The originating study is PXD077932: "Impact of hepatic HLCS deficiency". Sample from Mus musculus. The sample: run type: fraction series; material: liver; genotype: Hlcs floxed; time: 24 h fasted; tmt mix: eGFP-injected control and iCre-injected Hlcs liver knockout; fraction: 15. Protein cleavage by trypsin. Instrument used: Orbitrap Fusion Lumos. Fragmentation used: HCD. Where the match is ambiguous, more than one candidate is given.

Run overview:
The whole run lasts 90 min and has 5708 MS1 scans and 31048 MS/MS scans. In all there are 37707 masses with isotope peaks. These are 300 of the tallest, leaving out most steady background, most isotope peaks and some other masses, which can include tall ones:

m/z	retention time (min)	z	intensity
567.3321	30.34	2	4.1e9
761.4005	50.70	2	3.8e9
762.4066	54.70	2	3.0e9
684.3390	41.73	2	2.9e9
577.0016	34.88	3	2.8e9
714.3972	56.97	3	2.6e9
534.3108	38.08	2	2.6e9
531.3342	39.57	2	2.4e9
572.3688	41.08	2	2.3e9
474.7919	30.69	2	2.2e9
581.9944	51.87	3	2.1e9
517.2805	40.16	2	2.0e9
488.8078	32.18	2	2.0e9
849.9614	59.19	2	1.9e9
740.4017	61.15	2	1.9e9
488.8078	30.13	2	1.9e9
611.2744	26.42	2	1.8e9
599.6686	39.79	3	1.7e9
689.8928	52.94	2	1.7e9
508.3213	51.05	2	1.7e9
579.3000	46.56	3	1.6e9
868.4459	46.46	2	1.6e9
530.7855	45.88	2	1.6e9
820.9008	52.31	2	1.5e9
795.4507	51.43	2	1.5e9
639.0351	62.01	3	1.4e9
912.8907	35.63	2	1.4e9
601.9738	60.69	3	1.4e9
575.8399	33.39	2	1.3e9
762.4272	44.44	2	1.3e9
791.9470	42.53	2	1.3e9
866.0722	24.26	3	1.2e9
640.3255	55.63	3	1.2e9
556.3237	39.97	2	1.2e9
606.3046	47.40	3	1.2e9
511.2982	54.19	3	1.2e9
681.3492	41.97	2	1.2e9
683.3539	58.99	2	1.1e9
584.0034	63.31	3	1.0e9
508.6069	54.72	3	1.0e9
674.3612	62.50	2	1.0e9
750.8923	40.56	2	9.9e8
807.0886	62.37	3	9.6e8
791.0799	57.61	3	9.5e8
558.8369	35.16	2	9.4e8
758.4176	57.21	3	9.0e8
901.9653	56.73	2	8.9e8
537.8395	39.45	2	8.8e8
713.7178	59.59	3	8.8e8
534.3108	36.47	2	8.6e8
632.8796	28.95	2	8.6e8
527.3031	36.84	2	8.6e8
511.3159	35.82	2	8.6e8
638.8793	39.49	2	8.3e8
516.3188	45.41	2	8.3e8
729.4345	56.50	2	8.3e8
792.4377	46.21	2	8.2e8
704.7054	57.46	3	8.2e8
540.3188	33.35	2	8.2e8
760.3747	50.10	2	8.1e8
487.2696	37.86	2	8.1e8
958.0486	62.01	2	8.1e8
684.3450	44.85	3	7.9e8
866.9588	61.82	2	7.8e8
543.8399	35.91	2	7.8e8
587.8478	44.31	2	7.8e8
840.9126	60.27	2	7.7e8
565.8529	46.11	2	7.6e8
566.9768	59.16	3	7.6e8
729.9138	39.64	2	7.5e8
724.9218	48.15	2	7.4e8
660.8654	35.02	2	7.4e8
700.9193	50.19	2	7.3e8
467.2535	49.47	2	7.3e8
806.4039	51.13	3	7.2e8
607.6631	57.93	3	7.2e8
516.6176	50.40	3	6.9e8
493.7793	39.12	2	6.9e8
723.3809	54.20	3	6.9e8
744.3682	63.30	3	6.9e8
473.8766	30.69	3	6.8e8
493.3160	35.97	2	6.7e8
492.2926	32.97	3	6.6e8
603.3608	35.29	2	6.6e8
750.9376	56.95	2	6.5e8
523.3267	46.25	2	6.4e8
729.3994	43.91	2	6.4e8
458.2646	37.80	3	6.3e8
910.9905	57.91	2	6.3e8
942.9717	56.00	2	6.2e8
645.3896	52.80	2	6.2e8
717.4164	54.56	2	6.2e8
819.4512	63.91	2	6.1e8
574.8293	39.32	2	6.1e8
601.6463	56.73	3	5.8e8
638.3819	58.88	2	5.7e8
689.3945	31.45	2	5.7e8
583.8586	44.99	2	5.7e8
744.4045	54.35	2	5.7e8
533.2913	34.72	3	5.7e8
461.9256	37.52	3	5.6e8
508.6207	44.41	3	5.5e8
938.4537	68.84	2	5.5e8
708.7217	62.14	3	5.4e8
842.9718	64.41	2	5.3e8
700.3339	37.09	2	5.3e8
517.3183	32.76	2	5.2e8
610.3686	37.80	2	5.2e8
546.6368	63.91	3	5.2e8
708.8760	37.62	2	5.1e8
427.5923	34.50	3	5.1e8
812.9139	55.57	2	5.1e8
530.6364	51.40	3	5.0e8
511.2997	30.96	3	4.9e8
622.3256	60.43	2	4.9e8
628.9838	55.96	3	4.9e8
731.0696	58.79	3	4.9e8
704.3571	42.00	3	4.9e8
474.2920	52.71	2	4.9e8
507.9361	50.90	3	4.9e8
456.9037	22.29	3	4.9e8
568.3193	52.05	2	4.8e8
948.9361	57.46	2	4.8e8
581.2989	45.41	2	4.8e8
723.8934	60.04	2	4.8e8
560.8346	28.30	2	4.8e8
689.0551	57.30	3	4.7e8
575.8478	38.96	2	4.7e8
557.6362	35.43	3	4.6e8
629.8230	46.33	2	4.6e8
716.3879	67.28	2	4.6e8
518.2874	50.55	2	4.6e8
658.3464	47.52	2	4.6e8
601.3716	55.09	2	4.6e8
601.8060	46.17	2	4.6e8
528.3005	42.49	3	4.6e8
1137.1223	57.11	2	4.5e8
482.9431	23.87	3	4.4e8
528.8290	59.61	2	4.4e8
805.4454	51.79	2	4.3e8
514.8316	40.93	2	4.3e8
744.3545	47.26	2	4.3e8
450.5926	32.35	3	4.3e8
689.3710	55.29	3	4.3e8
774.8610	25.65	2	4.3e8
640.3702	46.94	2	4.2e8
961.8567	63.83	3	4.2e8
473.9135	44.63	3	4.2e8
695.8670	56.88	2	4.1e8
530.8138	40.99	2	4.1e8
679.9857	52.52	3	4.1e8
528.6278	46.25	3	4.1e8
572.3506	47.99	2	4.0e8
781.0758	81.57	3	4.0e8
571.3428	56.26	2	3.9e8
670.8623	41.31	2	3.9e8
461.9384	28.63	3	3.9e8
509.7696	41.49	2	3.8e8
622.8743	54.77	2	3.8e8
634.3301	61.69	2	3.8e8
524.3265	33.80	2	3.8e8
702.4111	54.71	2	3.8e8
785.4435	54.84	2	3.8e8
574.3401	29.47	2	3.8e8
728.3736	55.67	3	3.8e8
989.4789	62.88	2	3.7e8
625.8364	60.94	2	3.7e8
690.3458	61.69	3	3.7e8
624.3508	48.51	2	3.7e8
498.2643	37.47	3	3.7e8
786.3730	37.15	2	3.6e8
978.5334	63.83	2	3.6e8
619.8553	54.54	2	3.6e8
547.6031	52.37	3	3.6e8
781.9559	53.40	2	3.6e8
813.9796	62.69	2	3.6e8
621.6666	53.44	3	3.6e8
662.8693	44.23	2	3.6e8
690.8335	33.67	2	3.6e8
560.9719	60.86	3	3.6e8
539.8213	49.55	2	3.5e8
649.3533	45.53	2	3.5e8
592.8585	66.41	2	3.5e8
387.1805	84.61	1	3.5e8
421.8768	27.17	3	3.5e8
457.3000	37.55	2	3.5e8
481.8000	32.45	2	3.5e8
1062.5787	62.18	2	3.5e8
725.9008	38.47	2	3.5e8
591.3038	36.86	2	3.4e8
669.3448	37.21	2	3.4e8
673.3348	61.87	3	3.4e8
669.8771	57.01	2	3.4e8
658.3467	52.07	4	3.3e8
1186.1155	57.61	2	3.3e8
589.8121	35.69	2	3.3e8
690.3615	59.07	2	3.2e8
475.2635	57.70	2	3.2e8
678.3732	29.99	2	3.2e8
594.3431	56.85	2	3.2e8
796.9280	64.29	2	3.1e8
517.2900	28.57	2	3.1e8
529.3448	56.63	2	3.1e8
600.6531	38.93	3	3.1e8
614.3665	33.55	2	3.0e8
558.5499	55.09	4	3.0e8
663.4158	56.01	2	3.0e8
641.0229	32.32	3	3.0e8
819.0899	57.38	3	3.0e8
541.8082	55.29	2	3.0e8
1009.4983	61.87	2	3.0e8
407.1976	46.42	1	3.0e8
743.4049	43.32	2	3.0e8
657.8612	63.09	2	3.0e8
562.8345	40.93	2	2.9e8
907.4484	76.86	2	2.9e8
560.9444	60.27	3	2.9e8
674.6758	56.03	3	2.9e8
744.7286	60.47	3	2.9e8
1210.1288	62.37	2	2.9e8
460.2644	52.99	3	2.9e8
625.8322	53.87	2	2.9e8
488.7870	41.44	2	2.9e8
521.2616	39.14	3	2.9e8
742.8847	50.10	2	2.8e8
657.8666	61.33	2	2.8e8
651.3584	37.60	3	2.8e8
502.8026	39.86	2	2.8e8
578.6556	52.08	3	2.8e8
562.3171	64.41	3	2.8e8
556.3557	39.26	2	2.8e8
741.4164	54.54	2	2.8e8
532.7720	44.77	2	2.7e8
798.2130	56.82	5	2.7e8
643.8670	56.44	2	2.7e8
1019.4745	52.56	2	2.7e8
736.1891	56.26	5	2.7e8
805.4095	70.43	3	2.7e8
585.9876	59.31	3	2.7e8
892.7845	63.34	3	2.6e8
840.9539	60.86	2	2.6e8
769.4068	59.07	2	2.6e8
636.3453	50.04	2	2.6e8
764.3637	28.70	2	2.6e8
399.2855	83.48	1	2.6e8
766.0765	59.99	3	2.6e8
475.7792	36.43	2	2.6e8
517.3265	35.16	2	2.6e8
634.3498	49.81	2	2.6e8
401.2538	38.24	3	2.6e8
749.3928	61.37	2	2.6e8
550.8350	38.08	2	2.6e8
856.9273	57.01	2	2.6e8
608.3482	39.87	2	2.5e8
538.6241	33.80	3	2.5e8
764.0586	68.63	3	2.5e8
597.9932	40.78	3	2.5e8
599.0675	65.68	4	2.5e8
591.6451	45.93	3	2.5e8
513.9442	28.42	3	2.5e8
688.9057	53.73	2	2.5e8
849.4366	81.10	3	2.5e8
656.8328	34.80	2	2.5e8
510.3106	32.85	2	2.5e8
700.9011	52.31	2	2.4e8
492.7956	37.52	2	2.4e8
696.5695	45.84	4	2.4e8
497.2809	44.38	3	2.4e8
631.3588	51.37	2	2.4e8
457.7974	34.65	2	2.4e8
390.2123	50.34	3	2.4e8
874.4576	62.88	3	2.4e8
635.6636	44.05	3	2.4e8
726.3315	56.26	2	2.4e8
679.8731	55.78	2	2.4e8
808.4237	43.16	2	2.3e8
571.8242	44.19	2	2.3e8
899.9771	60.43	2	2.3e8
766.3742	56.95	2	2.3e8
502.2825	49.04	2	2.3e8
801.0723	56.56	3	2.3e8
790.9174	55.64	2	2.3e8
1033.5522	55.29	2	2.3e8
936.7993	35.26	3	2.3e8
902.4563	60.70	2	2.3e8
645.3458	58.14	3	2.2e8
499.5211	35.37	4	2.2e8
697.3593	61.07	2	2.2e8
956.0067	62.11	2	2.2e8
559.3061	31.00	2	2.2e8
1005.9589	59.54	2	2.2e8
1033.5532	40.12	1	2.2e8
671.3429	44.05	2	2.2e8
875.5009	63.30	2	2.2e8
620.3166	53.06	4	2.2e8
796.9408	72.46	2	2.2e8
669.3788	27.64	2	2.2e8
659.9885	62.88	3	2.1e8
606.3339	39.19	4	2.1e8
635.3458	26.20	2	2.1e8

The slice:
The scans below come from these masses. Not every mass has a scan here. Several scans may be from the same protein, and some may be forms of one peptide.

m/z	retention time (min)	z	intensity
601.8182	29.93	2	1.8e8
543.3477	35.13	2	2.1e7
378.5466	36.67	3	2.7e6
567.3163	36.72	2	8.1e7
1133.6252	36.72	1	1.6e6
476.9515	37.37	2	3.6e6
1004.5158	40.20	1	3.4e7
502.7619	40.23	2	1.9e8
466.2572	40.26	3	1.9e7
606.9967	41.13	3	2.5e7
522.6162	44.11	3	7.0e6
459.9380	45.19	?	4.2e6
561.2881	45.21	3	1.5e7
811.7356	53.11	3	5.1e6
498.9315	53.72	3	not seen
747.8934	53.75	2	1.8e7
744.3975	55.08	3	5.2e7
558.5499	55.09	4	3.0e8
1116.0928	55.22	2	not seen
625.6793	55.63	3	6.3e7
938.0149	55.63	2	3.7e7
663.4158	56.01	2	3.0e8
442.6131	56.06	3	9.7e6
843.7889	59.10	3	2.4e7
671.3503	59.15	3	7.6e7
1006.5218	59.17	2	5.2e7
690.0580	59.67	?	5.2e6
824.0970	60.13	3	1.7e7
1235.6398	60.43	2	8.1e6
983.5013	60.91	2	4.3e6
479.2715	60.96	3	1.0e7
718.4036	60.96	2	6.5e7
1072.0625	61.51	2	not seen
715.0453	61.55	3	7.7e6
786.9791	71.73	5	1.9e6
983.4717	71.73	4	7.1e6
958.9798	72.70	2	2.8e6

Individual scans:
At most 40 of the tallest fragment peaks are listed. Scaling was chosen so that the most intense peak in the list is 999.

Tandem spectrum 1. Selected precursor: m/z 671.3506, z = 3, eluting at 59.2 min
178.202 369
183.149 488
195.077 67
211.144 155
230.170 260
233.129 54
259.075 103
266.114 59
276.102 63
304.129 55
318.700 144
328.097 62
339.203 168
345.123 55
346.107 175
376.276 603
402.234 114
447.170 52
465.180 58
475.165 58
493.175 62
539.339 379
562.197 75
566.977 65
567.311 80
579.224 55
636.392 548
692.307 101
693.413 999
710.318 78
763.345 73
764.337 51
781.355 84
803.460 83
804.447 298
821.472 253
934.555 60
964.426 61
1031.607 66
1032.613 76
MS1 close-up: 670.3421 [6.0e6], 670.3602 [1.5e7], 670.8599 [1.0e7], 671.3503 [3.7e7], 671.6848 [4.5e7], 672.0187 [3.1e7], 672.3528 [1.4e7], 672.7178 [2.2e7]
Candidate: QM(ox)SFSLAAEPIQGPYK(tmt) (high, 99%)
From: Murinoglobulin-1 (Mug1, P28665) (or a close relative)
Matched peaks:
- 183.149: int(PI-CO)
- 211.144: int(PI)
- 230.170: tag ion
- 259.075: b2-NH3+
- 276.102: b2+
- 318.700: y3++
- 339.203: int(PIQ)
- 345.123: b3-H2O+
- 346.107: b3-NH3+
- 376.276: y1+
- 493.175: b4-NH3+
- 539.339: y2+
- 579.224: b5-H2O+
- 636.392: y3+
- 692.307: b6-H2O+
- 693.413: y4+
- 710.318: b6+
- 763.345: b7-H2O+
- 781.355: b7+
- 804.447: y5-NH3+
- 821.472: y5+
- 934.555: y6+
- 1031.607: y7+
- 1032.613: y7+ M+1

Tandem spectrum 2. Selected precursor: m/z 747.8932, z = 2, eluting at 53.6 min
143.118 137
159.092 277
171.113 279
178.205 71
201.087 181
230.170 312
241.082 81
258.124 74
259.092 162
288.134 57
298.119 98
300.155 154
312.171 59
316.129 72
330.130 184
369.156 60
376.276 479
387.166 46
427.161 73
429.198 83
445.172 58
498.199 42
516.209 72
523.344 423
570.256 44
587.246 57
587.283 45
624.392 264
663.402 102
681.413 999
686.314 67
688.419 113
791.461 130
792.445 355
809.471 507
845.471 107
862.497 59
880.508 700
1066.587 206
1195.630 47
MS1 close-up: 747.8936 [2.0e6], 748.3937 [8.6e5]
Candidate: VAEEWAQGTFK(tmt) (high, 99%)
From: Argininosuccinate lyase (Asl, Q91YI0)
Matched peaks:
- 143.118: a2+
- 159.092: imm(W)
- 171.113: b2+
- 201.087: int(AE)
- 230.170: tag ion
- 241.082: int(EE-H2O)
- 258.124: int(WA)
- 259.092: int(EE)
- 288.134: int(EW-CO)
- 298.119: int(EW-H2O)
- 300.155: b3+
- 316.129: int(EW)
- 330.130: int(AEE)
- 369.156: int(EWA-H2O)
- 376.276: y1+
- 387.166: int(EWA)
- 427.161: int(EEW-H2O)
- 429.198: b4+
- 445.172: int(EEW)
- 516.209: int(AEEW)
- 523.344: y2+
- 624.392: y3+
- 663.402: y4-H2O+
- 681.413: y4+
- 686.314: b6+
- 791.461: y5-H2O+
- 792.445: y5-NH3+
- 809.471: y5+
- 862.497: y6-H2O+
- 880.508: y6+
- 1066.587: y7+
- 1195.630: y8+

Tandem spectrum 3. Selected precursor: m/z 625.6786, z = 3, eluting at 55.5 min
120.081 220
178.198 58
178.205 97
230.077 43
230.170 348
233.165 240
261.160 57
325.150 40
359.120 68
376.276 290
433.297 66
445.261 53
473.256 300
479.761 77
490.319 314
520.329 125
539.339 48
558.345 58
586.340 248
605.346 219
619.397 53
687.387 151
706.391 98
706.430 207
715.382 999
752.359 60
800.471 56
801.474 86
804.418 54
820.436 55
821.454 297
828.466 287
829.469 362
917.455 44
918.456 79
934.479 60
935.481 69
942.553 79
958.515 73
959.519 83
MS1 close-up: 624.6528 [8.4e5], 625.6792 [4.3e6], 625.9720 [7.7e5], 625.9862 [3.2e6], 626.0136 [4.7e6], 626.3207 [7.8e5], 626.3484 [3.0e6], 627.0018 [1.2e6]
Candidate: (tmt)-GGEIEILNNTDNK(tmt) (high, 99%)
From: Ras GTPase-activating-like protein IQGAP2 (Iqgap2, Q3UQ44)
Matched peaks:
- 230.077: int(DN)
- 230.170: tag ion
- 376.276: y1+
- 445.261: a3+
- 473.256: b3+
- 490.319: y2+
- 558.345: a4+
- 586.340: b4+
- 605.346: y3+
- 687.387: a5+
- 706.391: y4+
- 715.382: b5+
- 800.471: a6+
- 820.436: y5+
- 828.466: b6+
- 917.455: y6-NH3+
- 934.479: y6+
- 935.481: y6+ M+1

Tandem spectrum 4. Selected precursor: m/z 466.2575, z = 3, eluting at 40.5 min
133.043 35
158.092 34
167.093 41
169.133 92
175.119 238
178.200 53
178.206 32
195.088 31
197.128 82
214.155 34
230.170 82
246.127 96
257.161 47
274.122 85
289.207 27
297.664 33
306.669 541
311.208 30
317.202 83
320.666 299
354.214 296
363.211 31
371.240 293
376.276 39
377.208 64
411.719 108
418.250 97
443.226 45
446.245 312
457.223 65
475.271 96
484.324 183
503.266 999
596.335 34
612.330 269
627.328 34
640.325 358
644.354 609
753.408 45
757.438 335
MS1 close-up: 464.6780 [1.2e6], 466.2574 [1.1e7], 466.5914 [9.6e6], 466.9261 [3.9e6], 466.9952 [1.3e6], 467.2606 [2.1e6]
Candidate: (tmt)-SEGHLC(cam)LPVR (high, 99%)
From: NAD kinase 2, mitochondrial (Nadk2, Q8C5H8)
Matched peaks:
- 133.043: imm(C(cam))
- 158.092: y1-NH3+
- 167.093: int(GH-CO)
- 169.133: int(PV-CO)
- 175.119: y1+
- 195.088: int(GH)
- 197.128: int(PV)
- 230.170: tag ion
- 246.127: int(LC(cam)-CO)
- 257.161: y2-NH3+
- 274.122: int(LC(cam))
- 289.207: a1+
- 317.202: b1+
- 320.666: b4++
- 354.214: y3-NH3+
- 371.240: y3+
- 377.208: b5++
- 418.250: a2+
- 446.245: b2+
- 457.223: b6++
- 475.271: a3+
- 484.324: y4+
- 503.266: b3+
- 612.330: a4+
- 627.328: y5-NH3+
- 640.325: b4+
- 644.354: y5+
- 753.408: b5+
- 757.438: y6+

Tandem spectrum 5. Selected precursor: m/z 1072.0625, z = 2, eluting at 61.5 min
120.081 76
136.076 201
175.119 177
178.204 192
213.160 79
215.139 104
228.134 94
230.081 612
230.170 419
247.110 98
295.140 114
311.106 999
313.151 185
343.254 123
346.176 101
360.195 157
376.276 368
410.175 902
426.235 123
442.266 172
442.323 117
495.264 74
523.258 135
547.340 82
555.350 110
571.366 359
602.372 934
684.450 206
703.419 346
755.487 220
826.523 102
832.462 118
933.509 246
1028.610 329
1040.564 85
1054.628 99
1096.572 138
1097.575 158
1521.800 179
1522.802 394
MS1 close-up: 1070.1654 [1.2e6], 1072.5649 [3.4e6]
Candidate: YM(ox)VLVPSQLYTETPEK(tmt) (high, 99%)
From: Murinoglobulin-1 (Mug1, P28665) (or a close relative)
Matched peaks:
- 136.076: imm(Y)
- 213.160: int(VL)
- 230.170: tag ion
- 247.110: b2-CH4SO+
- 295.140: int(PSQ-H2O)
- 311.106: b2+
- 313.151: int(PSQ)
- 346.176: b3-CH4SO+
- 360.195: int(M(ox)VL)
- 376.276: y1+
- 410.175: b3+
- 426.235: int(PSQL)
- 495.264: a4+
- 523.258: b4+
- 602.372: y3+
- 703.419: y4+
- 832.462: y5+
- 933.509: y6+
- 1096.572: y7+
- 1097.575: y7+ M+1
- 1521.800: y11+

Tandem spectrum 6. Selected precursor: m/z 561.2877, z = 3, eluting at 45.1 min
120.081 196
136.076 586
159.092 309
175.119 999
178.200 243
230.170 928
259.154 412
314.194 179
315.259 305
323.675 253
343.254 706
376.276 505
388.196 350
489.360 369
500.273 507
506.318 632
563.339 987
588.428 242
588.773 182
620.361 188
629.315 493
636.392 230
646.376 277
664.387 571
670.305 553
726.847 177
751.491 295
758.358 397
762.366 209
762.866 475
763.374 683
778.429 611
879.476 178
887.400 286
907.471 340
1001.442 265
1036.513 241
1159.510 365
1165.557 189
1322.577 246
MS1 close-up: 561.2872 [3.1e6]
Candidate: (tmt)-LYGTNEEEWRR (high, 99%)
From: Procathepsin L (Ctsl, P06797)
Matched peaks:
- 136.076: imm(Y)
- 159.092: imm(W)
- 175.119: y1+
- 230.170: tag ion
- 259.154: y3++
- 314.194: y2-NH3+
- 315.259: a1+
- 323.675: y4++
- 343.254: b1+
- 388.196: y5++
- 500.273: y3-NH3+
- 506.318: b2+
- 563.339: b3+
- 588.773: y9++
- 629.315: y4-NH3+
- 636.392: a4+
- 646.376: b4-H2O+
- 664.387: b4+
- 670.305: y10++
- 758.358: y5-NH3+
- 778.429: b5+
- 879.476: a6+
- 887.400: y6-NH3+
- 907.471: b6+
- 1001.442: y7-NH3+
- 1036.513: b7+
- 1159.510: y9-NH3+
- 1165.557: b8+
- 1322.577: y10-NH3+

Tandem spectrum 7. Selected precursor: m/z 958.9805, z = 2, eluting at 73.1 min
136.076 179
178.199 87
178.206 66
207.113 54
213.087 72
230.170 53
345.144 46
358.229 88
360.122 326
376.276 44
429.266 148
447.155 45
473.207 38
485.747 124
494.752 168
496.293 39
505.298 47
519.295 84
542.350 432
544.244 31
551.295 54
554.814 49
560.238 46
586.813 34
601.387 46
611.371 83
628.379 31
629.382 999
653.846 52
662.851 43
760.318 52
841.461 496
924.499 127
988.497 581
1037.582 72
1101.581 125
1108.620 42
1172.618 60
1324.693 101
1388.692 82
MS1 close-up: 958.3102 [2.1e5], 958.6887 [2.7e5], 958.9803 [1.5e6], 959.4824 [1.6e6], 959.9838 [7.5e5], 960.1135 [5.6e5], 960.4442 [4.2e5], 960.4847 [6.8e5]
Candidate: (tmt)-QALSPDM(ox)LATDLAYY (high, 99%)
From: Argininosuccinate lyase (Asl, Q91YI0)
Matched peaks:
- 136.076: imm(Y)
- 213.087: int(PD)
- 230.170: tag ion
- 345.144: y2+
- 358.229: b1+
- 360.122: int(PDM(ox))
- 429.266: b2+
- 447.155: int(SPDM(ox))
- 473.207: int(PDM(ox)L)
- 542.350: b3+
- 544.244: int(PDM(ox)LA)
- 601.387: a4+
- 611.371: b4-H2O+
- 629.382: b4+
- 841.461: b6+
- 924.499: b7-CH4SO+
- 988.497: b7+
- 1037.582: b8-CH4SO+
- 1101.581: b8+
- 1108.620: b9-CH4SO+
- 1172.618: b9+
- 1324.693: b11-CH4SO+
- 1388.692: b11+

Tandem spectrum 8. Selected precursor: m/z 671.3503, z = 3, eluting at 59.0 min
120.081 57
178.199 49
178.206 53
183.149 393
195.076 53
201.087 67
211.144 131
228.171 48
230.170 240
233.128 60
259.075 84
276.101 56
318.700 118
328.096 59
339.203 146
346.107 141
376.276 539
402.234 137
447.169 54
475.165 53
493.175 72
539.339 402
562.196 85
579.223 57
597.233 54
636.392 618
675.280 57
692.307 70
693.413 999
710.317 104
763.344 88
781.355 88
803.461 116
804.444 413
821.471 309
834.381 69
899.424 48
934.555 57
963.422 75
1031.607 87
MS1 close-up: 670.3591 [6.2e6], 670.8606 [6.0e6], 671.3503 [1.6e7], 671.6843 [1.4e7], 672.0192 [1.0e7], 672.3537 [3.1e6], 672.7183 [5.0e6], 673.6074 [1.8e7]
The same precursor as scan 1 and at about the same time. The peaks in common include scan 1's y1+, y2+, y3+, y3++, y4+, y5+, y6+ and y7+.
Candidate: QM(ox)SFSLAAEPIQGPYK(tmt) (high, 99%)
From: Murinoglobulin-1 (Mug1, P28665) (or a close relative)
Matched peaks:
- 120.081: imm(F)
- 183.149: int(PI-CO)
- 201.087: int(AE)
- 211.144: int(PI)
- 230.170: tag ion
- 259.075: b2-NH3+
- 276.101: b2+
- 318.700: y3++
- 339.203: int(PIQ)
- 346.107: b3-NH3+
- 376.276: y1+
- 493.175: b4-NH3+
- 539.339: y2+
- 579.223: b5-H2O+
- 597.233: b5+
- 636.392: y3+
- 692.307: b6-H2O+
- 693.413: y4+
- 710.317: b6+
- 763.344: b7-H2O+
- 781.355: b7+
- 804.444: y5-NH3+
- 821.471: y5+
- 834.381: b8-H2O+
- 934.555: y6+
- 963.422: b9-H2O+
- 1031.607: y7+

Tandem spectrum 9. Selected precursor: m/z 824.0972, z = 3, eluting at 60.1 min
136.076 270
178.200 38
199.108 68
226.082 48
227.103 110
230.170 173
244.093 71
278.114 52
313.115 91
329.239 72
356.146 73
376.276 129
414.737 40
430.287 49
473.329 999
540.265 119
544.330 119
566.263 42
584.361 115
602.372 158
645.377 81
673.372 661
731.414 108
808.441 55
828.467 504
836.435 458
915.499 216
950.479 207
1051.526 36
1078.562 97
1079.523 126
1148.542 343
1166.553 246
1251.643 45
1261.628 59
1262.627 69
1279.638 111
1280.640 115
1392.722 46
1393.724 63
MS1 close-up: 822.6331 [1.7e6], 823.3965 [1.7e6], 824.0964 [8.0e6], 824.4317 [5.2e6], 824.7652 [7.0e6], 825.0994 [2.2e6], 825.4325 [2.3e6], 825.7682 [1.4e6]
Candidate: (tmt)-VTNEYNESLLYSPEEPK(tmt) (high, 99%)
From: NAD kinase 2, mitochondrial (Nadk2, Q8C5H8)
Matched peaks:
- 136.076: imm(Y)
- 199.108: int(PE-CO)
- 226.082: int(NE-H2O)
- 227.103: int(PE)
- 230.170: tag ion
- 244.093: int(NE)
- 278.114: int(YN)
- 329.239: b1+
- 356.146: int(PEE)
- 376.276: y1+
- 414.737: y5++
- 430.287: b2+
- 473.329: y2+
- 544.330: b3+
- 584.361: y3-H2O+
- 602.372: y3+
- 645.377: a4+
- 673.372: b4+
- 731.414: y4+
- 808.441: a5+
- 828.467: y5+
- 836.435: b5+
- 915.499: y6+
- 950.479: b6+
- 1051.526: a7+
- 1078.562: y7+
- 1079.523: b7+
- 1148.542: b8-H2O+
- 1166.553: b8+
- 1251.643: a9+
- 1261.628: b9-H2O+
- 1262.627: b9-H2O+ M+1
- 1279.638: b9+
- 1280.640: b9+ M+1
- 1392.722: b10+
- 1393.724: b10+ M+1

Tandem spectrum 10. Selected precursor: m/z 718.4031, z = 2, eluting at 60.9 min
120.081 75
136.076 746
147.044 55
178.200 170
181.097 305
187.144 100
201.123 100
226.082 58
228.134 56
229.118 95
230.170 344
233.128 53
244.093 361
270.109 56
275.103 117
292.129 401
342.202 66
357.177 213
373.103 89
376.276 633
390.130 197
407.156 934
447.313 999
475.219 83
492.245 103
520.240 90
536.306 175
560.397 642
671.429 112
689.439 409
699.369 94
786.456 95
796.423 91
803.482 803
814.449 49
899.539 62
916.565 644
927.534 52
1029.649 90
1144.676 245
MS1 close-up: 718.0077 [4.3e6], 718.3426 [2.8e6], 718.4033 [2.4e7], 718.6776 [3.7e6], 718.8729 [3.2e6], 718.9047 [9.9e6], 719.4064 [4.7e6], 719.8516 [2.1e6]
Candidate: YQDILNEIAK(tmt) (high, 99%)
From: Ras GTPase-activating-like protein IQGAP2 (Iqgap2, Q3UQ44)
Matched peaks:
- 136.076: imm(Y)
- 201.123: int(DI-CO)
- 228.134: int(LN)
- 229.118: int(DI)
- 230.170: tag ion
- 244.093: int(QD)
- 275.103: b2-NH3+
- 292.129: b2+
- 342.202: int(DIL)
- 357.177: int(QDI)
- 376.276: y1+
- 390.130: b3-NH3+
- 407.156: b3+
- 447.313: y2+
- 492.245: a4+
- 520.240: b4+
- 560.397: y3+
- 671.429: y4-H2O+
- 689.439: y4+
- 786.456: y5-NH3+
- 803.482: y5+
- 899.539: y6-NH3+
- 916.565: y6+
- 1029.649: y7+
- 1144.676: y8+

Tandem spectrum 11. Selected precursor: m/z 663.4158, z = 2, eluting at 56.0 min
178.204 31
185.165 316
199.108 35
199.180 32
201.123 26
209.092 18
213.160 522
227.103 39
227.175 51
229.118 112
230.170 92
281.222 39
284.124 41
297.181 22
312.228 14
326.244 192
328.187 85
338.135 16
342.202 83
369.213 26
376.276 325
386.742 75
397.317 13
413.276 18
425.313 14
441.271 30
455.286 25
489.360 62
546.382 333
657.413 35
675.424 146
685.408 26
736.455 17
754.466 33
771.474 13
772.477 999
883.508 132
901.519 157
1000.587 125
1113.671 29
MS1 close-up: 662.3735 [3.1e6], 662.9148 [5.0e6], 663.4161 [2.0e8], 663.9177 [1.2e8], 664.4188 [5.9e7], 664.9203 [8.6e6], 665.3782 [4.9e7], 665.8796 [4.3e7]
Candidate: VLIVEPEGIK(tmt) (high, 99%)
From: Murinoglobulin-1 (Mug1, P28665) (or a close relative)
Matched peaks:
- 185.165: a2+
- 199.108: int(EP-CO)
- 199.180: int(LI-CO)
- 201.123: int(VE-CO)
- 209.092: int(EP-H2O)
- 213.160: b2+
- 227.103: int(EP)
- 227.175: int(LI)
- 229.118: int(VE)
- 230.170: tag ion
- 284.124: int(PEG)
- 326.244: b3+
- 342.202: int(IVE)
- 376.276: y1+
- 386.742: y5++
- 397.317: a4+
- 425.313: b4+
- 455.286: int(LIVE)
- 489.360: y2+
- 546.382: y3+
- 657.413: y4-H2O+
- 675.424: y4+
- 754.466: y5-H2O+
- 772.477: y5+
- 883.508: y6-H2O+
- 901.519: y6+
- 1000.587: y7+
- 1113.671: y8+

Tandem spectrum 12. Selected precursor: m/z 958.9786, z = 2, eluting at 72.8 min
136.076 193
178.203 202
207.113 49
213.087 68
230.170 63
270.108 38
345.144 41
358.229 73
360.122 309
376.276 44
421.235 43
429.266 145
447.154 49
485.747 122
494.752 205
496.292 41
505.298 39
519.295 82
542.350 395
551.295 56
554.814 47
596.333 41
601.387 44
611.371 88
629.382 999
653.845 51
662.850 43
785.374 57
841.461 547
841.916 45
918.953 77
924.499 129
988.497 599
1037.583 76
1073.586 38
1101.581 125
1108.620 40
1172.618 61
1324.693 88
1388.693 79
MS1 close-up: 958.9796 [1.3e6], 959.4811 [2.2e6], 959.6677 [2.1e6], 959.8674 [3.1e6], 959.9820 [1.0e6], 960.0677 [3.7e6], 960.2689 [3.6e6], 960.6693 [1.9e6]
Same precursor as scan 7 and at about the same time. Shared peaks include that scan's b3+, b4+, b6+, b7+, b8+, b9+, b11+ and y2+.
Candidate: (tmt)-QALSPDM(ox)LATDLAYY (high, 99%)
From: Argininosuccinate lyase (Asl, Q91YI0)
Matched peaks:
- 136.076: imm(Y)
- 213.087: int(PD)
- 230.170: tag ion
- 345.144: y2+
- 358.229: b1+
- 360.122: int(PDM(ox))
- 429.266: b2+
- 447.154: int(SPDM(ox))
- 542.350: b3+
- 601.387: a4+
- 611.371: b4-H2O+
- 629.382: b4+
- 841.461: b6+
- 924.499: b7-CH4SO+
- 988.497: b7+
- 1037.583: b8-CH4SO+
- 1073.586: a8+
- 1101.581: b8+
- 1108.620: b9-CH4SO+
- 1172.618: b9+
- 1324.693: b11-CH4SO+
- 1388.693: b11+

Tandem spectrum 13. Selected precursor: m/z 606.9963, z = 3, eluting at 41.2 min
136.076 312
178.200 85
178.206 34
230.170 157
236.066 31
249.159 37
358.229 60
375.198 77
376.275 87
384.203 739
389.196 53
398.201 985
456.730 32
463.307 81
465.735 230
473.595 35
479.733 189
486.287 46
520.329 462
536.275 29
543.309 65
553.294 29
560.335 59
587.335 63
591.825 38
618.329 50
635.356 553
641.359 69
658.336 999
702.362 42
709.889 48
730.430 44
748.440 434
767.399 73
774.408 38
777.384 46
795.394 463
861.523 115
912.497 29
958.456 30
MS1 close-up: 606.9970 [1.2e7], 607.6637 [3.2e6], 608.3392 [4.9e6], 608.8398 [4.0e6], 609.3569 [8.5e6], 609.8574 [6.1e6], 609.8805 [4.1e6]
Candidate: (tmt)-QQGDHYILN(deam)GSK(tmt) (high, 99%)
From: Isobutyryl-CoA dehydrogenase, mitochondrial (Acad8, Q9D7B6)
Matched peaks:
- 136.076: imm(Y)
- 230.170: tag ion
- 358.229: b1+
- 376.275: y1+
- 389.196: b5-H2O++
- 398.201: b5++
- 463.307: y2+
- 479.733: b6++
- 486.287: b2+
- 520.329: y3+
- 536.275: b7++
- 543.309: b3+
- 618.329: y4-NH3+
- 635.356: y4+
- 658.336: b4+
- 730.430: y5-H2O+
- 748.440: y5+
- 767.399: a5+
- 777.384: b5-H2O+
- 795.394: b5+
- 861.523: y6+
- 958.456: b6+

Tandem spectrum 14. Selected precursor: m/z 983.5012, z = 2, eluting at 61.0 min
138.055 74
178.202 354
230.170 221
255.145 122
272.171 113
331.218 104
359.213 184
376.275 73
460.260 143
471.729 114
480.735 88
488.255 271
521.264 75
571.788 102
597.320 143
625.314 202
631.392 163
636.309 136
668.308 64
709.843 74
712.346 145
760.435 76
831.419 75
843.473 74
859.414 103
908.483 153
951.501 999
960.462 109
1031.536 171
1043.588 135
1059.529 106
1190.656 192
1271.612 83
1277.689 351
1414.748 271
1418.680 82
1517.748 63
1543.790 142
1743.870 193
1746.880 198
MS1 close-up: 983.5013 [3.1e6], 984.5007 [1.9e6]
Candidate: (tmt)-EEHSFTVM(ox)EFVLPR (high, 99%)
From: Murinoglobulin-1 (Mug1, P28665) (or a close relative)
Matched peaks:
- 230.170: tag ion
- 255.145: y2-NH3+
- 272.171: y2+
- 331.218: a1+
- 359.213: b1+
- 460.260: a2+
- 488.255: b2+
- 521.264: b7-H2O++
- 597.320: a3+
- 625.314: b3+
- 631.392: y5+
- 668.308: b9++
- 712.346: b4+
- 760.435: y6+
- 831.419: a5+
- 843.473: y7-CH4SO+
- 859.414: b5+
- 951.501: parent-CH4SO++
- 960.462: b6+
- 1031.536: a7+
- 1043.588: y9-CH4SO+
- 1059.529: b7+
- 1190.656: y10-CH4SO+
- 1271.612: b9-CH4SO+
- 1277.689: y11-CH4SO+
- 1414.748: y12-CH4SO+
- 1418.680: b10-CH4SO+
- 1517.748: b11-CH4SO+
- 1543.790: y13-CH4SO+

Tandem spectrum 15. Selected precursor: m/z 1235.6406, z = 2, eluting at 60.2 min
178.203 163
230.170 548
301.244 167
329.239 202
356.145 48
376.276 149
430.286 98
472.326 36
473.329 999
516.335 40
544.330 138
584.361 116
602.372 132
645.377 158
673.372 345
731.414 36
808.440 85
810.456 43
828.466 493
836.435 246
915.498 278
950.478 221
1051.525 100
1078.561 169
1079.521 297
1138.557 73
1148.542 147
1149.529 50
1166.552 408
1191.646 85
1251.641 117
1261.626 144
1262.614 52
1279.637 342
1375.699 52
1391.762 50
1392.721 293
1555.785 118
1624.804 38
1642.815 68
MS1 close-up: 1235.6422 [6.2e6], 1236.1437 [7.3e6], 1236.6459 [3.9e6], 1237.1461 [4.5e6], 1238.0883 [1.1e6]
The same neutral mass as scan 9, in a different charge state and at about the same time. Recurring here: scan 9's b10+, y1+, y2+, y3+, y4+, y5+, y6+ and y7+.
Candidate: (tmt)-VTNEYNESLLYSPEEPK(tmt) (high, 99%)
From: NAD kinase 2, mitochondrial (Nadk2, Q8C5H8)
Matched peaks:
- 230.170: tag ion
- 301.244: a1+
- 329.239: b1+
- 356.145: int(PEE)
- 376.276: y1+
- 430.286: b2+
- 473.329: y2+
- 516.335: a3+
- 544.330: b3+
- 584.361: y3-H2O+
- 602.372: y3+
- 645.377: a4+
- 673.372: b4+
- 731.414: y4+
- 808.440: a5+
- 810.456: y5-H2O+
- 828.466: y5+
- 836.435: b5+
- 915.498: y6+
- 950.478: b6+
- 1051.525: a7+
- 1078.561: y7+
- 1079.521: b7+
- 1138.557: a8+
- 1148.542: b8-H2O+
- 1149.529: b8-NH3+
- 1166.552: b8+
- 1191.646: y8+
- 1251.641: a9+
- 1261.626: b9-H2O+
- 1262.614: b9-NH3+
- 1279.637: b9+
- 1375.699: b10-NH3+
- 1391.762: y10+
- 1392.721: b10+
- 1555.785: b11+
- 1624.804: b12-H2O+
- 1642.815: b12+

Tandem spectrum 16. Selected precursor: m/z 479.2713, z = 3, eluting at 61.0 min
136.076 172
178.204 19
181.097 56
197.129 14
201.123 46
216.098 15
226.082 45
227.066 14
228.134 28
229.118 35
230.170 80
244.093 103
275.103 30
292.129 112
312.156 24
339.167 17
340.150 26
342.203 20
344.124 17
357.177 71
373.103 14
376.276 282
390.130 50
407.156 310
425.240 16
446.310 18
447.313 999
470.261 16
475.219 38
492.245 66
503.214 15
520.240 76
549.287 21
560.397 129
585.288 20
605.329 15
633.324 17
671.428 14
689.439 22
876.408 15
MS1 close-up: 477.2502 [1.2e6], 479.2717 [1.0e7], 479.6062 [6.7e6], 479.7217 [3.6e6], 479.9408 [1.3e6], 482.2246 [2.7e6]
Same neutral mass as scan 10, at another charge and at about the same time. Shared peaks include scan 10's b2+, b3+, b4+, y1+, y2+, y3+ and y4+.
Candidate: YQDILNEIAK(tmt) (high, 99%)
From: Ras GTPase-activating-like protein IQGAP2 (Iqgap2, Q3UQ44)
Matched peaks:
- 136.076: imm(Y)
- 201.123: int(DI-CO)
- 216.098: int(QD-CO)
- 228.134: int(LN)
- 229.118: int(DI)
- 230.170: tag ion
- 244.093: int(QD)
- 275.103: b2-NH3+
- 292.129: b2+
- 342.203: int(DIL)
- 357.177: int(QDI)
- 376.276: y1+
- 390.130: b3-NH3+
- 407.156: b3+
- 447.313: y2+
- 470.261: int(QDIL)
- 492.245: a4+
- 503.214: b4-NH3+
- 520.240: b4+
- 560.397: y3+
- 605.329: a5+
- 633.324: b5+
- 671.428: y4-H2O+
- 689.439: y4+
- 876.408: b7+

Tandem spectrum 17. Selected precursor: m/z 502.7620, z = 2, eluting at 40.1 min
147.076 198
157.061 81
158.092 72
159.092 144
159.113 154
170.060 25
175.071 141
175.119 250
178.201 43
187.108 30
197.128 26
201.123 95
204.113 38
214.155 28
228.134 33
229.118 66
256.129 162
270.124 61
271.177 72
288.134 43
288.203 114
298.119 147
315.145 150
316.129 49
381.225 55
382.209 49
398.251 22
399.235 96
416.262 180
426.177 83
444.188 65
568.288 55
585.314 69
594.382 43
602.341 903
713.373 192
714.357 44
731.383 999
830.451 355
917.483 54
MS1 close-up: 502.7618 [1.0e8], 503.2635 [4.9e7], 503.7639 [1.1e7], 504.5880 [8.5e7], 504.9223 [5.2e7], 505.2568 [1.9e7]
Candidate: SSVEWQIR (high, 99%)
From: Argininosuccinate lyase (Asl, Q91YI0)
Matched peaks:
- 147.076: a2+
- 157.061: b2-H2O+
- 158.092: y1-NH3+
- 159.092: imm(W)
- 159.113: int(SV-CO)
- 175.071: b2+
- 175.119: y1+
- 187.108: int(SV)
- 201.123: int(VE-CO)
- 229.118: int(VE)
- 256.129: b3-H2O+
- 271.177: y2-NH3+
- 288.134: int(EW-CO)
- 288.203: y2+
- 298.119: int(EW-H2O)
- 315.145: int(WQ)
- 316.129: int(EW)
- 398.251: y3-H2O+
- 399.235: y3-NH3+
- 416.262: y3+
- 426.177: int(EWQ-H2O)
- 444.188: int(EWQ)
- 585.314: y4-NH3+
- 602.341: y4+
- 713.373: y5-H2O+
- 714.357: y5-NH3+
- 731.383: y5+
- 830.451: y6+
- 917.483: y7+

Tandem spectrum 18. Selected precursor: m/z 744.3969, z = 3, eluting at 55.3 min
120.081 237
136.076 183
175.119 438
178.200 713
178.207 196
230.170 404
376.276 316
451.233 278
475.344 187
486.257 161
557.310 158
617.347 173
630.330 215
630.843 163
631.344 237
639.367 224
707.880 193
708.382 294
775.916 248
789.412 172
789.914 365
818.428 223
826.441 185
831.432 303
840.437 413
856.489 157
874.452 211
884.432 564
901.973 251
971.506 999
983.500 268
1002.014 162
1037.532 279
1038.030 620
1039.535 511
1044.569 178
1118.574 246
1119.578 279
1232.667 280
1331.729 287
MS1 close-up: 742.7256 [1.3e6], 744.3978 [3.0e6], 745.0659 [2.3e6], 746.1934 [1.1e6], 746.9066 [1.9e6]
Candidate: (tmt)-AEAERDVLFPGYTHLQR (high, 99%)
From: Argininosuccinate lyase (Asl, Q91YI0)
Matched peaks:
- 120.081: imm(F)
- 136.076: imm(Y)
- 175.119: y1+
- 230.170: tag ion
- 451.233: b6++
- 486.257: y8++
- 557.310: b8++
- 630.330: b4+
- 630.843: b9++
- 631.344: b9++ M+1
- 707.880: b11++
- 708.382: b11++ M+1
- 789.412: b12++
- 874.452: y7+
- 884.432: b6-NH3+
- 971.506: y8+
- 983.500: b7-NH3+
- 1118.574: y9+
- 1119.578: y9+ M+1

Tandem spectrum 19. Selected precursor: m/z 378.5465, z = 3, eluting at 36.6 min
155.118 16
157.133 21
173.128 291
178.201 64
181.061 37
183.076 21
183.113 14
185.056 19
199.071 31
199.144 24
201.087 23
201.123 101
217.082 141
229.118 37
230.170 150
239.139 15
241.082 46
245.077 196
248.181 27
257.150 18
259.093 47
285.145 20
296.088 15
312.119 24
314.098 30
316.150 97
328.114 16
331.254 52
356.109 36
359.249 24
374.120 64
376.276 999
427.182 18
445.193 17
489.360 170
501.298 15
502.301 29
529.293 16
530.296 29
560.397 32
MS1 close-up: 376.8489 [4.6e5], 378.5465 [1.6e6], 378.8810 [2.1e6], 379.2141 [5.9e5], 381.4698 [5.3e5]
Candidate: SLDEEAIK(tmt) (high, 99%)
From: Murinoglobulin-1 (Mug1, P28665) (or a close relative)
Matched peaks:
- 173.128: a2+
- 183.076: int(EA-H2O)
- 183.113: b2-H2O+
- 201.087: int(EA)
- 201.123: b2+
- 217.082: int(DE-CO)
- 229.118: int(LD)
- 230.170: tag ion
- 241.082: int(EE-H2O)
- 245.077: int(DE)
- 259.093: int(EE)
- 316.150: b3+
- 356.109: int(DEE-H2O)
- 359.249: y1-NH3+
- 374.120: int(DEE)
- 376.276: y1+
- 427.182: b4-H2O+
- 445.193: b4+
- 489.360: y2+
- 560.397: y3+

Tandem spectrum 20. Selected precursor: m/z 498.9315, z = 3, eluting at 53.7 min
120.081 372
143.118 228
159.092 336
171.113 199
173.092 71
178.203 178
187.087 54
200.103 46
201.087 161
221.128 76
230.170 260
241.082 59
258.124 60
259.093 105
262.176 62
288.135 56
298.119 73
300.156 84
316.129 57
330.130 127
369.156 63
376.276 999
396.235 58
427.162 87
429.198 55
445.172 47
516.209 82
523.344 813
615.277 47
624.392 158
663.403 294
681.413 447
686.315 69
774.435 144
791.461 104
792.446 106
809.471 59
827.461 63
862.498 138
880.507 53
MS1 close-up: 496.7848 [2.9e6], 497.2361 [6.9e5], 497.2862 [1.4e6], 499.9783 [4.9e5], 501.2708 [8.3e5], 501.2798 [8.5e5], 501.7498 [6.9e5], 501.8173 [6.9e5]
The same neutral mass as scan 2, in a different charge state and at about the same time. The peaks in common include that scan's b4+, b6+, y1+, y2+, y3+, y4+, y5+ and y6+.
Candidate: VAEEWAQGTFK(tmt) (high, 99%)
From: Argininosuccinate lyase (Asl, Q91YI0)
Matched peaks:
- 120.081: imm(F)
- 143.118: a2+
- 159.092: imm(W)
- 171.113: b2+
- 173.092: int(AE-CO)
- 200.103: int(AQ)
- 201.087: int(AE)
- 230.170: tag ion
- 241.082: int(EE-H2O)
- 258.124: int(WA)
- 259.093: int(EE)
- 262.176: y2++
- 288.135: int(EW-CO)
- 298.119: int(EW-H2O)
- 300.156: b3+
- 316.129: int(EW)
- 330.130: int(AEE)
- 376.276: y1+
- 396.235: y5-H2O++
- 427.162: int(EEW-H2O)
- 429.198: b4+
- 445.172: int(EEW)
- 516.209: int(AEEW)
- 523.344: y2+
- 615.277: b5+
- 624.392: y3+
- 663.403: y4-H2O+
- 681.413: y4+
- 686.315: b6+
- 791.461: y5-H2O+
- 792.446: y5-NH3+
- 809.471: y5+
- 862.498: y6-H2O+
- 880.507: y6+

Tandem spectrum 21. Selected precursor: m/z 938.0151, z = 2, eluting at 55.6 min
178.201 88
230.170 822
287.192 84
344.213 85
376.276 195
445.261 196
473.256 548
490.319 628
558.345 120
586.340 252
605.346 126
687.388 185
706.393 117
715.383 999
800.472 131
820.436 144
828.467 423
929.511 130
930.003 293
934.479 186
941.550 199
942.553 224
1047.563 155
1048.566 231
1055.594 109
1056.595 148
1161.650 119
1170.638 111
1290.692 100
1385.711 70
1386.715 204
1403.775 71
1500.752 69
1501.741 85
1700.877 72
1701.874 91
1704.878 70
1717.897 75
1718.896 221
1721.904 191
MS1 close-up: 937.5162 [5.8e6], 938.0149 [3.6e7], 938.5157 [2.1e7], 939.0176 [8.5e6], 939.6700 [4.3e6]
The same neutral mass as scan 3, at another charge and at about the same time. Shared peaks include scan 3's b5+, b6+, y1+, y2+, y3+, y4+, y5+ and y6+.
Candidate: (tmt)-GGEIEILNNTDNK(tmt) (high, 99%)
From: Ras GTPase-activating-like protein IQGAP2 (Iqgap2, Q3UQ44)
Matched peaks:
- 230.170: tag ion
- 287.192: b1+
- 344.213: b2+
- 376.276: y1+
- 445.261: a3+
- 473.256: b3+
- 490.319: y2+
- 558.345: a4+
- 586.340: b4+
- 605.346: y3+
- 687.388: a5+
- 706.393: y4+
- 715.383: b5+
- 800.472: a6+
- 820.436: y5+
- 828.467: b6+
- 934.479: y6+
- 941.550: b7+
- 942.553: b7+ M+1
- 1047.563: y7+
- 1055.594: b8+
- 1385.711: b11+

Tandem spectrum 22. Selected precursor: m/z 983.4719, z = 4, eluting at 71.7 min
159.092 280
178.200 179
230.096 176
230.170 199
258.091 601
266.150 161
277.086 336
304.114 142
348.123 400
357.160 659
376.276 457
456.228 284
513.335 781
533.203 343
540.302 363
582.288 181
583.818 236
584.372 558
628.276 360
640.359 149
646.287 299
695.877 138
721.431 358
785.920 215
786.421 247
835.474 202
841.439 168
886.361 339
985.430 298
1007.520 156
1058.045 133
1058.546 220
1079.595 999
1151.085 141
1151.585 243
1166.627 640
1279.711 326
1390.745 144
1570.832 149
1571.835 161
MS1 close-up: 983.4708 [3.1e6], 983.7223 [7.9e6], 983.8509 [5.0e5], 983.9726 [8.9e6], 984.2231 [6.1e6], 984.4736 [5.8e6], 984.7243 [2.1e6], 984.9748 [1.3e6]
Candidate: GQM(ox)EAIPC(cam)VVGDEEVWTSDIQYQLSPFNHAHK(tmt) (fairly high, 90%)
From: Delta-1-pyrroline-5-carboxylate dehydrogenase, mitochondrial (Aldh4a1, Q8CHT0)
Matched peaks:
- 159.092: imm(W)
- 230.096: int(PC(cam)-CO)
- 230.170: tag ion
- 258.091: int(PC(cam))
- 277.086: int(M(ox)E)
- 304.114: int(TSD)
- 348.123: int(M(ox)EA)
- 357.160: int(PC(cam)V)
- 376.276: y1+
- 456.228: int(PC(cam)VV)
- 513.335: y2+
- 533.203: b5+
- 540.302: y7++
- 582.288: b6-CH4SO+
- 583.818: y8++
- 584.372: y3+
- 628.276: b6-H2O+
- 640.359: y9++
- 646.287: b6+
- 695.877: y10-NH3++
- 721.431: y4+
- 785.920: y11++
- 786.421: y11++ M+1
- 835.474: y5+
- 841.439: y12-NH3++
- 1007.520: y15++
- 1058.045: y16++
- 1058.546: y16++ M+1
- 1079.595: y7+
- 1151.085: y17++
- 1151.585: y17++ M+1
- 1166.627: y8+
- 1279.711: y9+
- 1390.745: y10-NH3+
- 1570.832: y11+
- 1571.835: y11+ M+1

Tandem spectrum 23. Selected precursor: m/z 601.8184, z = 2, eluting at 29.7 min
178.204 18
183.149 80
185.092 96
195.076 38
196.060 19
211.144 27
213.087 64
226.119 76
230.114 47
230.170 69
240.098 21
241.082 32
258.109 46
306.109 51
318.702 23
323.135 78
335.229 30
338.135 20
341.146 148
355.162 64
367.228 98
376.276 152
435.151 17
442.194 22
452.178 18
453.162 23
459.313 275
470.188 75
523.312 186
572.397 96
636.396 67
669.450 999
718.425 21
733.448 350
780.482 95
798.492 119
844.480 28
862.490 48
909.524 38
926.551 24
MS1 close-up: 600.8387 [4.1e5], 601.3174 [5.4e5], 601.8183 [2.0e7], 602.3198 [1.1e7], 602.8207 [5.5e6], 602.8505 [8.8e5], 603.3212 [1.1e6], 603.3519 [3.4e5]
Candidate: DPQEPIM(ox)K(tmt) (high, 99%)
From: Delta-1-pyrroline-5-carboxylate dehydrogenase, mitochondrial (Aldh4a1, Q8CHT0)
Matched peaks:
- 185.092: a2+
- 195.076: b2-H2O+
- 213.087: b2+
- 230.170: tag ion
- 323.135: b3-H2O+
- 335.229: y4-CH4SO++
- 341.146: b3+
- 355.162: int(PQE)
- 367.228: y4++
- 376.276: y1+
- 442.194: a4+
- 452.178: b4-H2O+
- 453.162: b4-NH3+
- 459.313: y2-CH4SO+
- 470.188: b4+
- 523.312: y2+
- 572.397: y3-CH4SO+
- 636.396: y3+
- 669.450: y4-CH4SO+
- 733.448: y4+
- 798.492: y5-CH4SO+
- 844.480: y5-H2O+
- 862.490: y5+
- 926.551: y6-CH4SO+

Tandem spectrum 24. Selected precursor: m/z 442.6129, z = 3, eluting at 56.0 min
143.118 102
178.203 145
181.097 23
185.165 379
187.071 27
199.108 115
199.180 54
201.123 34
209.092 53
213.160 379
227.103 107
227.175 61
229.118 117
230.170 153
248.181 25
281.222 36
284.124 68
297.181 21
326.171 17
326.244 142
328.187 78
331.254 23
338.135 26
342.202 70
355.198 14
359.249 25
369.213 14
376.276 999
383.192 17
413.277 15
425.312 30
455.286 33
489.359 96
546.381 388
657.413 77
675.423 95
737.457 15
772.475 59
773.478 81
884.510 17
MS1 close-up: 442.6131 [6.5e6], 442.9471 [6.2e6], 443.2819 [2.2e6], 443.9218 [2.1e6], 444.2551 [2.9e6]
Same neutral mass as scan 11, in a different charge state and at about the same time. The peaks in common include that scan's b2+, b3+, b4+, y1+, y2+, y3+, y4+ and y5+.
Candidate: VLIVEPEGIK(tmt) (high, 99%)
From: Murinoglobulin-1 (Mug1, P28665) (or a close relative)
Matched peaks:
- 185.165: a2+
- 187.071: int(EG)
- 199.108: int(EP-CO)
- 199.180: int(LI-CO)
- 201.123: int(VE-CO)
- 209.092: int(EP-H2O)
- 213.160: b2+
- 227.103: int(EP)
- 227.175: int(LI)
- 229.118: int(VE)
- 230.170: tag ion
- 284.124: int(PEG)
- 326.171: int(VEP)
- 326.244: b3+
- 342.202: int(IVE)
- 359.249: y1-NH3+
- 376.276: y1+
- 425.312: b4+
- 455.286: int(LIVE)
- 489.359: y2+
- 546.381: y3+
- 657.413: y4-H2O+
- 675.423: y4+
- 772.475: y5+

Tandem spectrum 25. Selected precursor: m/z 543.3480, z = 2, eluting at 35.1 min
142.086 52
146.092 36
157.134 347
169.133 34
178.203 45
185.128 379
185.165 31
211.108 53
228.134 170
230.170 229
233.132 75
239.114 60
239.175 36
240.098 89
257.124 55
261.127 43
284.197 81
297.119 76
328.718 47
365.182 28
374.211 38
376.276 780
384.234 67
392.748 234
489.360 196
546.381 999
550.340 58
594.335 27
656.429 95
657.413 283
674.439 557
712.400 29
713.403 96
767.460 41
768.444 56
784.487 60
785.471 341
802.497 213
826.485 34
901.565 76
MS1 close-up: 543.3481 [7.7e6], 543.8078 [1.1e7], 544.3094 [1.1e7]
Candidate: ALVQQGLK(tmt) (high, 99%)
From: Dehydrogenase/reductase SDR family member 11 (Dhrs11, Q3U0B3)
Matched peaks:
- 157.134: a2+
- 185.128: b2+
- 228.134: int(VQ)
- 230.170: tag ion
- 257.124: int(QQ)
- 284.197: b3+
- 376.276: y1+
- 489.360: y2+
- 546.381: y3+
- 656.429: y4-H2O+
- 657.413: y4-NH3+
- 674.439: y4+
- 785.471: y5-NH3+
- 802.497: y5+
- 901.565: y6+

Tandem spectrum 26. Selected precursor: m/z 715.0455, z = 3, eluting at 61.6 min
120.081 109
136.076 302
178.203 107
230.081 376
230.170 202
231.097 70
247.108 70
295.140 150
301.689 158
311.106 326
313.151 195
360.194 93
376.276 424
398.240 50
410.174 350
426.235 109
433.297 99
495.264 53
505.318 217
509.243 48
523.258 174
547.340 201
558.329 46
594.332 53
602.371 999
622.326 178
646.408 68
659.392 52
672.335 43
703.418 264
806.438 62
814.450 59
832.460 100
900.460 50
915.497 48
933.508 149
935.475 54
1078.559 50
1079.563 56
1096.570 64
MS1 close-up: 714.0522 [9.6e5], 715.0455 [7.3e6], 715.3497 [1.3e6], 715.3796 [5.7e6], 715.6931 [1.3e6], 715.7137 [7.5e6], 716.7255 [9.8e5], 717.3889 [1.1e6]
The same neutral mass as scan 5, at another charge and at about the same time. Shared peaks include scan 5's b3+, b4+, y1+, y3+, y4+, y5+, y6+ and y7+.
Candidate: YM(ox)VLVPSQLYTETPEK(tmt) (high, 99%)
From: Murinoglobulin-1 (Mug1, P28665) (or a close relative)
Matched peaks:
- 136.076: imm(Y)
- 230.170: tag ion
- 231.097: int(TE)
- 247.108: b2-CH4SO+
- 295.140: int(PSQ-H2O)
- 301.689: y3++
- 311.106: b2+
- 313.151: int(PSQ)
- 360.194: int(M(ox)VL)
- 376.276: y1+
- 410.174: b3+
- 426.235: int(PSQL)
- 495.264: a4+
- 505.318: y2+
- 523.258: b4+
- 558.329: b5-CH4SO+
- 594.332: a5+
- 602.371: y3+
- 622.326: b5+
- 703.418: y4+
- 814.450: y5-H2O+
- 832.460: y5+
- 915.497: y6-H2O+
- 933.508: y6+
- 1078.559: y7-H2O+
- 1079.563: y7-H2O+ M+1
- 1096.570: y7+

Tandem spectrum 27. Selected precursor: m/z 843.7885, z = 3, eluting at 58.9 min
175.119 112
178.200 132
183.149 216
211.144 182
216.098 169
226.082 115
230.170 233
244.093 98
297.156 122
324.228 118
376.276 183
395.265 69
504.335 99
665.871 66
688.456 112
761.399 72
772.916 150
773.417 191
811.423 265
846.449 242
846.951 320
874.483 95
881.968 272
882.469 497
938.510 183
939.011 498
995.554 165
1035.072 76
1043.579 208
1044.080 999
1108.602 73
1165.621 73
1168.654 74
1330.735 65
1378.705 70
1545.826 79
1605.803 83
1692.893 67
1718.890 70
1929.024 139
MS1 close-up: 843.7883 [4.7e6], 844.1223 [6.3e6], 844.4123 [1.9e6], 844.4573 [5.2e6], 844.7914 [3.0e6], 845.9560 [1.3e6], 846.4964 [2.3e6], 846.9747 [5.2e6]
Candidate: VTNEPILAFSQGSPERDALQK(tmt) (fairly high, 90%)
From: Delta-1-pyrroline-5-carboxylate dehydrogenase, mitochondrial (Aldh4a1, Q8CHT0)
Matched peaks:
- 230.170: tag ion
- 297.156: b3-H2O+
- 324.228: int(PIL)
- 376.276: y1+
- 395.265: int(PILA)
- 504.335: y2+
- 688.456: y4+
- 772.916: y12++
- 773.417: y12++ M+1
- 846.449: y13++
- 846.951: y13++ M+1
- 881.968: y14++
- 882.469: y14++ M+1
- 938.510: y15++
- 1035.072: y17-NH3++
- 1043.579: y17++
- 1168.654: y8-NH3+

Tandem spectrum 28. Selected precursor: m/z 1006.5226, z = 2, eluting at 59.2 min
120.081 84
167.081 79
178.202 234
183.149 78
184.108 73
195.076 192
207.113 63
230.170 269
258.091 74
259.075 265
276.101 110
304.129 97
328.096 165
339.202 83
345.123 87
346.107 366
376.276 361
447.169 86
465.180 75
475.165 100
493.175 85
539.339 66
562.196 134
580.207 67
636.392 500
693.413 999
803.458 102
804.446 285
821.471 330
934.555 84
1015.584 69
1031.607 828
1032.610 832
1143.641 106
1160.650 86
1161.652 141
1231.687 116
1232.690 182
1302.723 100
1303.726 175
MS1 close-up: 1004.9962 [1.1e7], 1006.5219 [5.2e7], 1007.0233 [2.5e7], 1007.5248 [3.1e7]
The same neutral mass as scan 1, in a different charge state and at about the same time. Shared peaks include scan 1's b2+, y1+, y2+, y3+, y4+, y5+, y6+ and y7+.
Candidate: QM(ox)SFSLAAEPIQGPYK(tmt) (high, 99%)
From: Murinoglobulin-1 (Mug1, P28665) (or a close relative)
Matched peaks:
- 120.081: imm(F)
- 230.170: tag ion
- 258.091: b2-H2O+
- 259.075: b2-NH3+
- 276.101: b2+
- 339.202: int(PIQ)
- 345.123: b3-H2O+
- 346.107: b3-NH3+
- 376.276: y1+
- 493.175: b4-NH3+
- 539.339: y2+
- 580.207: b5-NH3+
- 636.392: y3+
- 693.413: y4+
- 804.446: y5-NH3+
- 821.471: y5+
- 934.555: y6+
- 1031.607: y7+
- 1032.610: y7+ M+1
- 1160.650: y8+
- 1231.687: y9+
- 1302.723: y10+

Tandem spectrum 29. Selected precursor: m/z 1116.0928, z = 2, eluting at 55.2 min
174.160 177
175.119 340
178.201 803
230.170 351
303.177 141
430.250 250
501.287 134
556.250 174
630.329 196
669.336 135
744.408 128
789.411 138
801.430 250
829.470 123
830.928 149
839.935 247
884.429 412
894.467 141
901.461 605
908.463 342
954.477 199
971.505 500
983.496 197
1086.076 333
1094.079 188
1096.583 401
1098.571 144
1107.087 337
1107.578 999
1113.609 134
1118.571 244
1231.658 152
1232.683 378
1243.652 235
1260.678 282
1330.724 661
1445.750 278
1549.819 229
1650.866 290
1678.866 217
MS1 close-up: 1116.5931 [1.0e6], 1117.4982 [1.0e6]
Same neutral mass as scan 18, in a different charge state and at about the same time. The peaks in common include scan 18's b4+, b12++, y1+, y8+ and y9+.
Candidate: (tmt)-AEAERDVLFPGYTHLQR (high, 99%)
From: Argininosuccinate lyase (Asl, Q91YI0)
Matched peaks:
- 175.119: y1+
- 230.170: tag ion
- 303.177: y2+
- 430.250: b2+
- 501.287: b3+
- 556.250: int(PGYTH)
- 630.329: b4+
- 669.336: int(PGYTHL)
- 789.411: b12++
- 801.430: y13++
- 830.928: b13-H2O++
- 839.935: b13++
- 884.429: b6-NH3+
- 901.461: b6+
- 908.463: b14++
- 954.477: y8-NH3+
- 971.505: y8+
- 983.496: b7-NH3+
- 1096.583: b8-NH3+
- 1107.087: parent-H2O++
- 1107.578: parent-NH3++
- 1113.609: b8+
- 1118.571: y9+
- 1231.658: y10+
- 1232.683: a9+
- 1243.652: b9-NH3+
- 1260.678: b9+
- 1330.724: y11+
- 1445.750: y12+
- 1650.866: a13+
- 1678.866: b13+

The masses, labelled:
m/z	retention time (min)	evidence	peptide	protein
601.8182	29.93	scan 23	DPQEPIM(ox)K(tmt)	Aldh4a1
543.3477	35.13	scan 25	ALVQQGLK(tmt)	Dhrs11
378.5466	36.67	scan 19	SLDEEAIK(tmt)	Mug1 (or a close relative)
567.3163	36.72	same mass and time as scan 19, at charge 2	SLDEEAIK(tmt)	Mug1 (or a close relative)
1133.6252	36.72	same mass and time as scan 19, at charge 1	SLDEEAIK(tmt)	Mug1 (or a close relative)
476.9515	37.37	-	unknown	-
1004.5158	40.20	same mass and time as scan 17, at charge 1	SSVEWQIR	Asl
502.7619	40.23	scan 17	SSVEWQIR	Asl
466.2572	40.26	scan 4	(tmt)-SEGHLC(cam)LPVR	Nadk2
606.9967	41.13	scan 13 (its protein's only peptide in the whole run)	(tmt)-QQGDHYILN(deam)GSK(tmt)	Acad8 (rests on one peptide)
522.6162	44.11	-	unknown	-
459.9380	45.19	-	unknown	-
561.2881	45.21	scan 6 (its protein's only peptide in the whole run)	(tmt)-LYGTNEEEWRR	Ctsl (rests on one peptide)
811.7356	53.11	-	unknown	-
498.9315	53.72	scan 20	VAEEWAQGTFK(tmt)	Asl
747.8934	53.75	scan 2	VAEEWAQGTFK(tmt)	Asl
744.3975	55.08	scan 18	(tmt)-AEAERDVLFPGYTHLQR	Asl
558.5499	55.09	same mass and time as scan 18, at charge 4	(tmt)-AEAERDVLFPGYTHLQR	Asl
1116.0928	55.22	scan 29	(tmt)-AEAERDVLFPGYTHLQR	Asl
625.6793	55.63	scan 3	(tmt)-GGEIEILNNTDNK(tmt)	Iqgap2
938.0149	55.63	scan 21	(tmt)-GGEIEILNNTDNK(tmt)	Iqgap2
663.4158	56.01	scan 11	VLIVEPEGIK(tmt)	Mug1 (or a close relative)
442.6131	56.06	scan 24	VLIVEPEGIK(tmt)	Mug1 (or a close relative)
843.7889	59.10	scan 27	VTNEPILAFSQGSPERDALQK(tmt)	Aldh4a1
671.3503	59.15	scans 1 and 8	QM(ox)SFSLAAEPIQGPYK(tmt)	Mug1 (or a close relative)
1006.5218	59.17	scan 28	QM(ox)SFSLAAEPIQGPYK(tmt)	Mug1 (or a close relative)
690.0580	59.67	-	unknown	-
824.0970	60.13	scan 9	(tmt)-VTNEYNESLLYSPEEPK(tmt)	Nadk2
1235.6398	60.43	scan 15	(tmt)-VTNEYNESLLYSPEEPK(tmt)	Nadk2
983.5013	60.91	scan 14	(tmt)-EEHSFTVM(ox)EFVLPR	Mug1 (or a close relative)
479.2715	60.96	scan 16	YQDILNEIAK(tmt)	Iqgap2
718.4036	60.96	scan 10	YQDILNEIAK(tmt)	Iqgap2
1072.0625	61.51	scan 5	YM(ox)VLVPSQLYTETPEK(tmt)	Mug1 (or a close relative)
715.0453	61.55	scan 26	YM(ox)VLVPSQLYTETPEK(tmt)	Mug1 (or a close relative)
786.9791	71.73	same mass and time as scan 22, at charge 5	GQM(ox)EAIPC(cam)VVGDEEVWTSDIQYQLSPFNHAHK(tmt)	Aldh4a1
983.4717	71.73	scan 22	GQM(ox)EAIPC(cam)VVGDEEVWTSDIQYQLSPFNHAHK(tmt)	Aldh4a1
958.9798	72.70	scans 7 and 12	(tmt)-QALSPDM(ox)LATDLAYY	Asl

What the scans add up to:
- Scans 1, 5, 8, 11, 14, 19, 24, 26 and 28: 5 peptides of Murinoglobulin-1 (Mug1, P28665). These scans cover residues 31-46, 189-204, 215-228, 904-913 and 1171-1178 of its 1476 residues. Each could also come from a close relative.
- Scans 2, 7, 12, 17, 18, 20 and 29: 4 peptides of Argininosuccinate lyase (Asl, Q91YI0). These scans cover residues 70-80, 147-163, 362-376 and 446-453 of its 464 residues.
- Scans 3, 10, 16 and 21: 2 peptides of Ras GTPase-activating-like protein IQGAP2 (Iqgap2, Q3UQ44). These scans cover residues 857-869 and 1393-1402 of its 1575 residues.
- Scans 4, 9 and 15: 2 peptides of NAD kinase 2, mitochondrial (Nadk2, Q8C5H8). These scans cover residues 176-185 and 366-382 of its 452 residues.
- Scans 22, 23 and 27: 3 peptides of Delta-1-pyrroline-5-carboxylate dehydrogenase, mitochondrial (Aldh4a1, Q8CHT0). These scans cover residues 31-51, 58-89 and 437-444 of its 562 residues.